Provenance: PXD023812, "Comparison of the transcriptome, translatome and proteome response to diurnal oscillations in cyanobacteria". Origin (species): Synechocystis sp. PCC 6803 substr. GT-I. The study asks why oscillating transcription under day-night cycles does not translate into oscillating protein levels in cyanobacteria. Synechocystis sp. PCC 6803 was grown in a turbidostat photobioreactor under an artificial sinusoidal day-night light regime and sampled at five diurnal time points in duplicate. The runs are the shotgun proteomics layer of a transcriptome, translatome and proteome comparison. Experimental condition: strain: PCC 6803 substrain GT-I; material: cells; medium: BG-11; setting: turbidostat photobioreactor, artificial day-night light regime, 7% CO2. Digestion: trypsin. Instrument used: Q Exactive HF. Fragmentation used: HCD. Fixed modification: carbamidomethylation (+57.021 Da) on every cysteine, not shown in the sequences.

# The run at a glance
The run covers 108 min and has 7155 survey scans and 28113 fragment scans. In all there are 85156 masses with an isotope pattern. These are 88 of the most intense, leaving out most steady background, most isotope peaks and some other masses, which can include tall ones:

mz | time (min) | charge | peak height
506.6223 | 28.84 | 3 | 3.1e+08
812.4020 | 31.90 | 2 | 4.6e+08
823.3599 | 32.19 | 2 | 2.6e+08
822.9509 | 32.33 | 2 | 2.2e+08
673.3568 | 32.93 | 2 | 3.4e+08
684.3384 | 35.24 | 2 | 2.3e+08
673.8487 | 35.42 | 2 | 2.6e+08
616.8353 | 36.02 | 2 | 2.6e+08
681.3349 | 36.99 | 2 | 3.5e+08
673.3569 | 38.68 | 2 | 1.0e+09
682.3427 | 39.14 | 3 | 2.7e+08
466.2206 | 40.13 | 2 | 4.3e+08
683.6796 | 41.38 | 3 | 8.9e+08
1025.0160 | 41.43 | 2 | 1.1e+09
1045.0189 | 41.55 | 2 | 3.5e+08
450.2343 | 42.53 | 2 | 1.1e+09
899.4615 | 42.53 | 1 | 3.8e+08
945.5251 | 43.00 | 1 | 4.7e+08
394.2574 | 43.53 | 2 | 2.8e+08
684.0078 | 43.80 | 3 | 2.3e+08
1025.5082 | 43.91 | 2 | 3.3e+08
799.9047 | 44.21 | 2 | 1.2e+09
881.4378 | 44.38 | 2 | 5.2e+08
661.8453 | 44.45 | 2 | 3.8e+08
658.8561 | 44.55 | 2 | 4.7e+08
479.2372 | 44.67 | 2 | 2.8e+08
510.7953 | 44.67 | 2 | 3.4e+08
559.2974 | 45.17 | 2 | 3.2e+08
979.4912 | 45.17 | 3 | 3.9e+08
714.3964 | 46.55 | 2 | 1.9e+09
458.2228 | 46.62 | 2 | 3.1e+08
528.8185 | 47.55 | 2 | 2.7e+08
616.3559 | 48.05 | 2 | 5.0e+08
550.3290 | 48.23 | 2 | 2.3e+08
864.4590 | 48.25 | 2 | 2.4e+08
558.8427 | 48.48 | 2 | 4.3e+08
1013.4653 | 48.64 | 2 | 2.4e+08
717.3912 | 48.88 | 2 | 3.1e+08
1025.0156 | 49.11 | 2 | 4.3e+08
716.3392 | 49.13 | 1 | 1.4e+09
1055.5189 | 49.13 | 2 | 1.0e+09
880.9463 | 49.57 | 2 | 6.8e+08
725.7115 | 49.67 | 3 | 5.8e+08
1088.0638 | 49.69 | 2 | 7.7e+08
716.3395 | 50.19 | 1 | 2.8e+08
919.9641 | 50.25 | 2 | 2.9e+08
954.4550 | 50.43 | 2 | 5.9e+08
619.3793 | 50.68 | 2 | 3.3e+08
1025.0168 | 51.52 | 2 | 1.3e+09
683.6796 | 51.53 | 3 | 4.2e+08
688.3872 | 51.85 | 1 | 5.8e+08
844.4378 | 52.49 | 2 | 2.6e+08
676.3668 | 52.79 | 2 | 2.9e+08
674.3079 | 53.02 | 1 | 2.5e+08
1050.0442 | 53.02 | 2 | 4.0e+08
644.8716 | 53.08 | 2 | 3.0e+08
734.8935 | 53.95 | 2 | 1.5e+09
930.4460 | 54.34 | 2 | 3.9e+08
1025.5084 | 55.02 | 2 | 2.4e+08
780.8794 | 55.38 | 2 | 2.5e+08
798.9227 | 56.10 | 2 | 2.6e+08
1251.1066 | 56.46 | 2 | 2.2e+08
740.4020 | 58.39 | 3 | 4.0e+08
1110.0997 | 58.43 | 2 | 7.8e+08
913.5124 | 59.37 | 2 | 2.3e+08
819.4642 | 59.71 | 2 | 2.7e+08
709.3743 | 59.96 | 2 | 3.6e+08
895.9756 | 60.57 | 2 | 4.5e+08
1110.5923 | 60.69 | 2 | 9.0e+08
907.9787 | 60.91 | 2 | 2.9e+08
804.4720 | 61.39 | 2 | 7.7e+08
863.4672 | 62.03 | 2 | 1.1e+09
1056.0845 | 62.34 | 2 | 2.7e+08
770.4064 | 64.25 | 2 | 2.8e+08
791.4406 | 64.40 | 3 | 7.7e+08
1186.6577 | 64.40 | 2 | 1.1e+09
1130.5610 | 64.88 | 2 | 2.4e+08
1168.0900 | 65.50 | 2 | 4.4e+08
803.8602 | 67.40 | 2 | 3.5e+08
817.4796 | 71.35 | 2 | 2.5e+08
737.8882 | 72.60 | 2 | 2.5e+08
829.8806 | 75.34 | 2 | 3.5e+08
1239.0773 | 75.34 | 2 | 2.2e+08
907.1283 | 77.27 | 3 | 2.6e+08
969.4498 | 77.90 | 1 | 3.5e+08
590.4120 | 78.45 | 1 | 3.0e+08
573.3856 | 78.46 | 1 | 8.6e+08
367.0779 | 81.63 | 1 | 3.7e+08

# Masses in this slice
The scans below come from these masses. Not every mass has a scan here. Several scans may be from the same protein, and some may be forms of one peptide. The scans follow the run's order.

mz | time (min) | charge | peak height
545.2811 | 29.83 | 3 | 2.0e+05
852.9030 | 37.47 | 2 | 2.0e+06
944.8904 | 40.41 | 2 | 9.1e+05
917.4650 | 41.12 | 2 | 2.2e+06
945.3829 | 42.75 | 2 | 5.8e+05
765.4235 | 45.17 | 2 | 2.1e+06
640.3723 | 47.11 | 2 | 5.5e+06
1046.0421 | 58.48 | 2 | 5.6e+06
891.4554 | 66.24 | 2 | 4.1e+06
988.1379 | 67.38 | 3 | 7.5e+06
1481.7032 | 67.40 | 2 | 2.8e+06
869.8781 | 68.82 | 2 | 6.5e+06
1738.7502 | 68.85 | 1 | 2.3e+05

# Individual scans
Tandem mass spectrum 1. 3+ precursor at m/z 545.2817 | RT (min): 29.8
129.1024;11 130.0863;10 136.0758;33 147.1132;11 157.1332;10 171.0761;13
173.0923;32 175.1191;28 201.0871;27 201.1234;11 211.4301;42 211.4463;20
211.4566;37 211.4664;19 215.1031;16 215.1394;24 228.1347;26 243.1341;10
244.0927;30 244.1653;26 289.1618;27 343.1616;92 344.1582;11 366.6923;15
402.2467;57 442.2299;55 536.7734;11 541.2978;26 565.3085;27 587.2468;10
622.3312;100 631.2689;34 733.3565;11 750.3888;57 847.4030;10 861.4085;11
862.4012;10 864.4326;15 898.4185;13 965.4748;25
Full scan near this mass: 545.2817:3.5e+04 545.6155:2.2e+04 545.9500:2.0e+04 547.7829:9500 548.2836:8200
Marked peaks: [(175.1191, "y1"), (289.1618, "y2"), (402.2467, "y3"), (565.3085, "y4"), (622.3312, "y5"), (750.3888, "y6"), (864.4326, "y7"), (965.4748, "y8"), (215.1031, "b2"), (343.1616, "b3"), (442.2299, "b4"), (541.2978, "b5"), (733.3565, "y6-NH3"), (847.4030, "y7-NH3"), (228.1347, "QV internal"), (244.0927, "DQ internal"), (344.1582, "QTN internal"), (136.0758, "imm Y")]
Possible peptides:
  VDQVVQTNQGYINR (0.99)
Source protein: Ycf22 protein (ycf22, P73029)

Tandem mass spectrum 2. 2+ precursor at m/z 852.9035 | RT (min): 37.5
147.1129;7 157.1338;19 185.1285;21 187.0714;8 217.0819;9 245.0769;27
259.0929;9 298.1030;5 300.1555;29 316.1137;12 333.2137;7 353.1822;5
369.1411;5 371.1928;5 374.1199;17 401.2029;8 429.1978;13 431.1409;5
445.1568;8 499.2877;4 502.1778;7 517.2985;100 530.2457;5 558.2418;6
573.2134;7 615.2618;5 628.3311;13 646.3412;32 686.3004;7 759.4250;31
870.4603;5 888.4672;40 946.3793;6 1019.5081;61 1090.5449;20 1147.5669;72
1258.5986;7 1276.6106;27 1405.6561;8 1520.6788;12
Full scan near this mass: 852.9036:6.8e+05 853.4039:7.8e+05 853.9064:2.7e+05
Marked peaks: [(147.1129, "y1"), (333.2137, "y3"), (517.2985, "y5"), (646.3412, "y6"), (759.4250, "y7"), (888.4672, "y8"), (1019.5081, "y9"), (1090.5449, "y10"), (1147.5669, "y11"), (1276.6106, "y12"), (1405.6561, "y13"), (1520.6788, "y14"), (185.1285, "b2"), (300.1555, "b3"), (429.1978, "b4"), (558.2418, "b5"), (615.2618, "b6"), (686.3004, "b7"), (946.3793, "b9"), (499.2877, "y5-H2O"), (628.3311, "y6-H2O"), (870.4603, "y8-H2O"), (1258.5986, "y12-H2O"), (157.1338, "a2"), (401.2029, "a4"), (530.2457, "a5"), (187.0714, "AD internal"), (217.0819, "DE-CO internal"), (245.0769, "DE internal"), (259.0929, "EE internal"), (298.1030, "ADE-H2O internal"), (316.1137, "ADE internal"), (371.1928, "PSSV internal"), (374.1199, "DEE internal"), (431.1409, "DEEG internal"), (445.1568, "ADEE internal")]
Possible peptides:
  LADEEGAMEIEPSSVK (0.99)
Source protein: Photosystem II reaction center Psb28 protein (slr1739, P73731)

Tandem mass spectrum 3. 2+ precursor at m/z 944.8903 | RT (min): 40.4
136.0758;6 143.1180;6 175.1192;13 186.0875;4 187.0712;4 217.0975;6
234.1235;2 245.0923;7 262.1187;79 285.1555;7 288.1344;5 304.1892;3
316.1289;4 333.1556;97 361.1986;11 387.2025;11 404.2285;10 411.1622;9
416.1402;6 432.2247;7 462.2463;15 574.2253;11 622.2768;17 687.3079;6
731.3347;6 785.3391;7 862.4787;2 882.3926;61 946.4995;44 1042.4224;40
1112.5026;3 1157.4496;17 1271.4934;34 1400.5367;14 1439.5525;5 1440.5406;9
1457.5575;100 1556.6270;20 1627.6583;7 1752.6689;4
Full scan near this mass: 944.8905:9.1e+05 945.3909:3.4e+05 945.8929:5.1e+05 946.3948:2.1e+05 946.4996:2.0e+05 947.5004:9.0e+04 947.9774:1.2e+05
Marked peaks: [(175.1192, "y1"), (361.1986, "y2"), (462.2463, "y3"), (622.2768, "y4"), (785.3391, "y5"), (882.3926, "y6"), (1042.4224, "y7"), (1157.4496, "y8"), (1271.4934, "y9"), (1400.5367, "y10"), (1457.5575, "y11"), (1556.6270, "y12"), (1627.6583, "y13"), (262.1187, "b2"), (333.1556, "b3"), (432.2247, "b4"), (1439.5525, "y11-H2O"), (1440.5406, "y11-NH3"), (245.0923, "b2-NH3"), (316.1289, "b3-NH3"), (234.1235, "a2"), (404.2285, "a4"), (186.0875, "NA internal"), (187.0712, "GE internal"), (285.1555, "NAV internal"), (288.1344, "TW internal"), (416.1402, "GEND internal"), (136.0758, "imm Y")]
Possible peptides:
  FNAVGENDCPYCTWR (0.99)
Source protein: Sll0394 protein (sll0394, Q55735)

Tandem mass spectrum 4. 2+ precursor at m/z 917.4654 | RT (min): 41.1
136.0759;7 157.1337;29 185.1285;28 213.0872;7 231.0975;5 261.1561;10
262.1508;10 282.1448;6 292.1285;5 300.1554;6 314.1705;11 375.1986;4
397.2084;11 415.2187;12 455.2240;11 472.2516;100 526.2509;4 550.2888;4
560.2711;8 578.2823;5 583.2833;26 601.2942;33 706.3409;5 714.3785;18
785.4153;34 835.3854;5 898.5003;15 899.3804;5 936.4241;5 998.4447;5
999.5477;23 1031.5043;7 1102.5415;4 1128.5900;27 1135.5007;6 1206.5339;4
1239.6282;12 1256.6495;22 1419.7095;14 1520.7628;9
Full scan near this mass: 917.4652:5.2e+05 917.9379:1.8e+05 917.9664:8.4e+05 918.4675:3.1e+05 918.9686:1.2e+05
Marked peaks: [(261.1561, "y2"), (375.1986, "y3"), (472.2516, "y4"), (601.2942, "y5"), (714.3785, "y6"), (785.4153, "y7"), (898.5003, "y8"), (999.5477, "y9"), (1128.5900, "y10"), (1256.6495, "y11"), (1419.7095, "y12"), (1520.7628, "y13"), (185.1285, "b2"), (314.1705, "b3"), (415.2187, "b4"), (578.2823, "b5"), (706.3409, "b6"), (835.3854, "b7"), (936.4241, "b8"), (455.2240, "y4-NH3"), (583.2833, "y5-H2O"), (1239.6282, "y11-NH3"), (397.2084, "b4-H2O"), (560.2711, "b5-H2O"), (1031.5043, "b9-H2O"), (1102.5415, "b10-H2O"), (157.1337, "a2"), (550.2888, "a5"), (213.0872, "ET-H2O internal"), (231.0975, "ET internal"), (292.1285, "YQ internal"), (136.0759, "imm Y")]
Possible peptides:
  ALETYQETLAIEPNNK (0.99)
Source protein: Ycf37 gene product (ycf37, Q55551)

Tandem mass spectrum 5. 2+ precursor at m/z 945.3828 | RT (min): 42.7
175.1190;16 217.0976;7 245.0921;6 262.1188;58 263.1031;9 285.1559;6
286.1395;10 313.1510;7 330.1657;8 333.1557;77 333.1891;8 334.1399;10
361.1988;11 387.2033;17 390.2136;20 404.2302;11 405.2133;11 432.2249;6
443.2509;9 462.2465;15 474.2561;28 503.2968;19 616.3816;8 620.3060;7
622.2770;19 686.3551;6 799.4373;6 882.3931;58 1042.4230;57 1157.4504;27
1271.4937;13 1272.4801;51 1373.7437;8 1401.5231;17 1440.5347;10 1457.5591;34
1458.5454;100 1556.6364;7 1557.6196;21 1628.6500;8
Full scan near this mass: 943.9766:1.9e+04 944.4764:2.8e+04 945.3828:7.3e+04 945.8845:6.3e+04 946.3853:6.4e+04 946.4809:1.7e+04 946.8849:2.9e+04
Relative to scan 3, the neutral mass is about 0.98 Da heavier. Shared peaks include scan 3's b4, y1, y2, y3, y4, y6, y7 and y8. Shifted by that mass: scan 3's y9 to 1272.4801, y10 to 1401.5231, y11 to 1458.5454, y12 to 1557.6196, y13 to 1628.6500.
Marked peaks: [(175.1190, "y1"), (361.1988, "y2"), (462.2465, "y3"), (622.2770, "y4"), (882.3931, "y6"), (1042.4230, "y7"), (1157.4504, "y8"), (1272.4801, "y9"), (1401.5231, "y10"), (1458.5454, "y11"), (1557.6196, "y12"), (1628.6500, "y13"), (262.1188, "b2"), (333.1557, "b3"), (432.2249, "b4"), (1440.5347, "y11-H2O"), (245.0921, "b2-NH3"), (404.2302, "a4"), (285.1559, "NAV internal"), (286.1395, "VGE internal")]
Possible peptides:
  FNAVGEN[Deamidated]DCPYCTWR (0.98)
Source protein: Sll0394 protein (sll0394, Q55735)

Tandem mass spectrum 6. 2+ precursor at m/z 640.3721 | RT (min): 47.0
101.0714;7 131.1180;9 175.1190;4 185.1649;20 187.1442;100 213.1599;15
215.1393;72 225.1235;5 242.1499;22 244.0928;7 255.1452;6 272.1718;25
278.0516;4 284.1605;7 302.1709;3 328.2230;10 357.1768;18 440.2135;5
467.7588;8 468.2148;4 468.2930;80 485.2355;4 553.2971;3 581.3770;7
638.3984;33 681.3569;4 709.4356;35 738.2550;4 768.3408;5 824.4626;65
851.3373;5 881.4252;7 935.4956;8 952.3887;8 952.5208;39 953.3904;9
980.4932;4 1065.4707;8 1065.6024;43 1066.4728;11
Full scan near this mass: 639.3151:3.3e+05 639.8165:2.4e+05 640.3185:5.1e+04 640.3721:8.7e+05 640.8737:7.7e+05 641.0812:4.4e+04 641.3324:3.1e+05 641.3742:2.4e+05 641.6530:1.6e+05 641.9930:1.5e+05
Marked peaks: [(175.1190, "y1"), (272.1718, "y2"), (468.2930, "y4"), (581.3770, "y5"), (638.3984, "y6"), (709.4356, "y7"), (824.4626, "y8"), (952.5208, "y9"), (1065.6024, "y10"), (215.1393, "b2"), (328.2230, "b3"), (255.1452, "y2-NH3"), (935.4956, "y9-NH3"), (467.7588, "y9-H2O²⁺"), (553.2971, "b5-H2O"), (681.3569, "b7-H2O"), (187.1442, "a2"), (242.1499, "LQ internal"), (244.0928, "QD internal"), (357.1768, "LQD internal"), (101.0714, "imm Q")]
Possible peptides:
  TILQDAGIPVPR (0.99)
Source protein: Cyanophycin synthetase (cphA, P73833)

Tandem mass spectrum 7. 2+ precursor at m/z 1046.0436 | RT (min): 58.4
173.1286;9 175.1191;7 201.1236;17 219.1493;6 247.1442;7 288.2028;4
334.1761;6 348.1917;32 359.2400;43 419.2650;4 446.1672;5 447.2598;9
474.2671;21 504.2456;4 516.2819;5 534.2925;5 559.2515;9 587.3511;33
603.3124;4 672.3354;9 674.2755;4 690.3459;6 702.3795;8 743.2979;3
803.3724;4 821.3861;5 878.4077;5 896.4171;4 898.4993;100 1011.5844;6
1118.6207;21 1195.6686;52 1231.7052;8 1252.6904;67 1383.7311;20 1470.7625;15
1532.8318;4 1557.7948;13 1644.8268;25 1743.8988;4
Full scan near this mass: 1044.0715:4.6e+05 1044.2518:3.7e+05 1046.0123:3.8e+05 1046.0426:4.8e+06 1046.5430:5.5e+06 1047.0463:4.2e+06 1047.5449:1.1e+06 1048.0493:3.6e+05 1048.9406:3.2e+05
Marked peaks: [(175.1191, "y1"), (288.2028, "y2"), (1118.6207, "y9"), (1231.7052, "y10"), (1532.8318, "y13"), (446.1672, "b4"), (559.2515, "b5"), (674.2755, "b6"), (743.2979, "b7-H2O")]
Possible peptides:
  [Gln->pyro-Glu]-QGYNLDSVLPKDEVVYLR (0.90)
Source protein: Cyanophycin synthetase (cphA, P73833)
Looks chimeric with: TVFVSSSMGPSIPVDINALR (2+, m/z 1045.55): b2 201.1236, b3 348.1917, y3 359.2400, b4 447.2598, b5 534.2925, b9 896.4171

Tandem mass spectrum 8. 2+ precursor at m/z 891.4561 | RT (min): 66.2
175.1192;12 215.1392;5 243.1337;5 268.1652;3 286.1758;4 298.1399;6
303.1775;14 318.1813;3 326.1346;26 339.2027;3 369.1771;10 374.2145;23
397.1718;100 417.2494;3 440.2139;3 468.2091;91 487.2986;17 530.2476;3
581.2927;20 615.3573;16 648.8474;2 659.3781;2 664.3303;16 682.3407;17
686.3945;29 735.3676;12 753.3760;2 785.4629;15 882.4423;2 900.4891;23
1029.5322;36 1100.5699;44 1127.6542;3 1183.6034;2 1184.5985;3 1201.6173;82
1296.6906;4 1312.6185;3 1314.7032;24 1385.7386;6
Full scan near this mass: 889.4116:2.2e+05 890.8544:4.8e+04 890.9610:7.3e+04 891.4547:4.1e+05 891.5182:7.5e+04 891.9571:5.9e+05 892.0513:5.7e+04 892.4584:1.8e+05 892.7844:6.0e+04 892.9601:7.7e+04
Marked peaks: [(175.1192, "y1"), (303.1775, "y2"), (374.2145, "y3"), (487.2986, "y4"), (615.3573, "y5"), (686.3945, "y6"), (785.4629, "y7"), (900.4891, "y8"), (1029.5322, "y9"), (1100.5699, "y10"), (1201.6173, "y11"), (1314.7032, "y12"), (1385.7386, "y13"), (326.1346, "b3"), (397.1718, "b4"), (468.2091, "b5"), (581.2927, "b6"), (682.3407, "b7"), (753.3760, "b8"), (1183.6034, "y11-H2O"), (1184.5985, "y11-NH3"), (1296.6906, "y12-H2O"), (648.8474, "y12-H2O²⁺"), (664.3303, "b7-H2O"), (735.3676, "b8-H2O"), (298.1399, "a3"), (369.1771, "a4"), (440.2139, "a5"), (882.4423, "prec-H2O²⁺"), (215.1392, "LT internal"), (268.1652, "ALT-H2O internal"), (286.1758, "ALT internal")]
Possible peptides:
  [Gln->pyro-Glu]-QDVAALTAEDVAQLAQR (0.99)
Source protein: Uncharacterized protein ssl0461 (ssl0461, P73882)

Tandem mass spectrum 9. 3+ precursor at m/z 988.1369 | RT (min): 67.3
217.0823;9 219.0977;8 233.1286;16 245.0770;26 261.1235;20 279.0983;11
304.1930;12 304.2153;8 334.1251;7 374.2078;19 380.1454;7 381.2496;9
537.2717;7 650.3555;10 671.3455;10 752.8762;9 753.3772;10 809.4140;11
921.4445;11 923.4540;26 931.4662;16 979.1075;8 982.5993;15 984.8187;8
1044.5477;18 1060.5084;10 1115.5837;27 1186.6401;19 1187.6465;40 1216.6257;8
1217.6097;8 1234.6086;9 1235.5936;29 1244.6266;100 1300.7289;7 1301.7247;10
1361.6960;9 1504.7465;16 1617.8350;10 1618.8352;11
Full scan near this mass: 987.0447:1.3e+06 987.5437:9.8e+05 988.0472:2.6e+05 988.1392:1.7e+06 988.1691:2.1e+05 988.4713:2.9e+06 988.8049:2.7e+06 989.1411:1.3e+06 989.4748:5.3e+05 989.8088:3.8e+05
Marked peaks: [(219.0977, "y2"), (334.1251, "y3"), (931.4662, "b8"), (1044.5477, "b9"), (1115.5837, "b10"), (1244.6266, "b11"), (671.3455, "b12²⁺"), (1504.7465, "b13"), (752.8762, "b13²⁺"), (1617.8350, "b14"), (809.4140, "b14²⁺"), (1216.6257, "a11"), (374.2078, "PYL internal"), (380.1454, "TYD internal"), (537.2717, "PYLY internal"), (650.3555, "PYLYL internal"), (753.3772, "b13²⁺+i"), (1618.8352, "b14+i")]
Possible peptides:
  AIAFQREDLAEPYLYLLDNETYDEA (0.90)
Source protein: Uncharacterized protein ssl0461 (ssl0461, P73882)

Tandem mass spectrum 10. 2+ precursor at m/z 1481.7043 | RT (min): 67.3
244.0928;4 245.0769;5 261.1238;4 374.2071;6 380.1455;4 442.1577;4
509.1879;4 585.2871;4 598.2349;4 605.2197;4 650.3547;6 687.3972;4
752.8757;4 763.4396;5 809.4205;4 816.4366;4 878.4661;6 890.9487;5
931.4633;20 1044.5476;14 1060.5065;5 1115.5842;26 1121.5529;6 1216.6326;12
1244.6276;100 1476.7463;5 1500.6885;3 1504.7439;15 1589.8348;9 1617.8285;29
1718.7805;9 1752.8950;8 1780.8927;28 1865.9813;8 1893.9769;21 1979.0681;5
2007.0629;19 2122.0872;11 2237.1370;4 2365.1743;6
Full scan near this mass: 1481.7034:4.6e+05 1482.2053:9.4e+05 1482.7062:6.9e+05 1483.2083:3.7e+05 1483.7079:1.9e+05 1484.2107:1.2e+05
The same neutral mass as scan 9, at another charge and at about the same time. The peaks in common include that scan's b8, b9, b10, b11, b13, b13²⁺, b14 and b14²⁺.
Marked peaks: [(598.2349, "y5"), (1718.7805, "y14"), (687.3972, "b6"), (816.4366, "b7"), (931.4633, "b8"), (1044.5476, "b9"), (1115.5842, "b10"), (1244.6276, "b11"), (1504.7439, "b13"), (752.8757, "b13²⁺"), (1617.8285, "b14"), (809.4205, "b14²⁺"), (1780.8927, "b15"), (890.9487, "b15²⁺"), (1893.9769, "b16"), (2007.0629, "b17"), (2122.0872, "b18"), (2365.1743, "b20"), (1216.6326, "a11"), (1476.7463, "a13"), (1589.8348, "a14"), (1752.8950, "a15"), (1865.9813, "a16"), (1979.0681, "a17"), (244.0928, "NE internal"), (245.0769, "ED internal"), (261.1238, "PY internal"), (374.2071, "PYL internal"), (380.1455, "TYD internal"), (509.1879, "ETYD internal"), (650.3547, "PYLYL internal"), (763.4396, "PYLYLL internal")]
Possible peptides:
  AIAFQREDLAEPYLYLLDNETYDEA (0.99)
Source protein: Uncharacterized protein ssl0461 (ssl0461, P73882)

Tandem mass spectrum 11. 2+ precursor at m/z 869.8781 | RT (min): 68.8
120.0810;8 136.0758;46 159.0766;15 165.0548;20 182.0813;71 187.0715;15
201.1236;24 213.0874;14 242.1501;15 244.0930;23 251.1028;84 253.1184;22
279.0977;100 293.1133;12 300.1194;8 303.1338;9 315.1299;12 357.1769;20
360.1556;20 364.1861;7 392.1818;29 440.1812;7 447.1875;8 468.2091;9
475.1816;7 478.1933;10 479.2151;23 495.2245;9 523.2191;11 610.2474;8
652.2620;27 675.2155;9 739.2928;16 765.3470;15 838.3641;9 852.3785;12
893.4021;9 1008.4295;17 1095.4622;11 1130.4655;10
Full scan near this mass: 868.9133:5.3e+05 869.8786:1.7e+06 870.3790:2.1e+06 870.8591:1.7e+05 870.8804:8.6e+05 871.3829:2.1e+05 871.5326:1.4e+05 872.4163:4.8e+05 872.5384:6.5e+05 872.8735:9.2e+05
Marked peaks: [(182.0813, "y1"), (253.1184, "y2"), (279.0977, "b2"), (392.1818, "b3"), (479.2151, "b4"), (838.3641, "b7"), (1130.4655, "b9"), (478.1933, "y4-H2O"), (251.1028, "a2"), (364.1861, "a3"), (159.0766, "DA-CO internal"), (187.0715, "DA internal"), (201.1236, "IS internal"), (213.0874, "PD internal"), (242.1501, "LQ internal"), (244.0930, "QD internal"), (293.1133, "YE internal"), (300.1194, "SPD internal"), (315.1299, "QDA internal"), (357.1769, "LQD internal"), (360.1556, "PDF internal"), (440.1812, "FYE internal"), (447.1875, "SPDF internal"), (523.2191, "PDFY internal"), (652.2620, "PDFYE internal"), (765.3470, "PDFYEL internal"), (120.0810, "imm F"), (136.0758, "imm Y")]
Possible peptides:
  DYISPDFYELQDAY (0.99)
Source protein: NAD(P)H-quinone oxidoreductase subunit J (ndhJ, P19125)

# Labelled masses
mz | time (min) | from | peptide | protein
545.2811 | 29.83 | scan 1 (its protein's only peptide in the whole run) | VDQVVQTNQGYINR | ycf22 (rests on one peptide)
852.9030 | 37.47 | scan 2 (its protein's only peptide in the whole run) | LADEEGAMEIEPSSVK | Photosystem II reaction center Psb28 protein (P73731) (rests on one peptide)
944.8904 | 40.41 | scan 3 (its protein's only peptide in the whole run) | FNAVGENDCPYCTWR | Sll0394 protein (Q55735) (rests on one peptide)
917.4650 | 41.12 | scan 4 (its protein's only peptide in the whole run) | ALETYQETLAIEPNNK | ycf37 (rests on one peptide)
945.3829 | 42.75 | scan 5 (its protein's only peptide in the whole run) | FNAVGEN[Deamidated]DCPYCTWR | Sll0394 protein (Q55735) (rests on one peptide)
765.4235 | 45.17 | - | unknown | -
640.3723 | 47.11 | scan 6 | TILQDAGIPVPR | cphA
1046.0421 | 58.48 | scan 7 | [Gln->pyro-Glu]-QGYNLDSVLPKDEVVYLR | cphA
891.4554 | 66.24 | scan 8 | [Gln->pyro-Glu]-QDVAALTAEDVAQLAQR | ssl0461
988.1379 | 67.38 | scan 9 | AIAFQREDLAEPYLYLLDNETYDEA | ssl0461
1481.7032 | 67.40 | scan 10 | AIAFQREDLAEPYLYLLDNETYDEA | ssl0461
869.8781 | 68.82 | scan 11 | DYISPDFYELQDAY | ndhJ
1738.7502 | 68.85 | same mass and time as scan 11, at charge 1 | DYISPDFYELQDAY | ndhJ

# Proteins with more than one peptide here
- Scans 6 and 7: 2 peptides of Cyanophycin synthetase (cphA, P73833). These scans cover residues 225-236 and 373-390 of its 873 residues.
- Scans 8, 9 and 10: 2 peptides of Uncharacterized protein ssl0461 (ssl0461, P73882). These scans cover residues 22-38 and 59-83 of its 83 residues.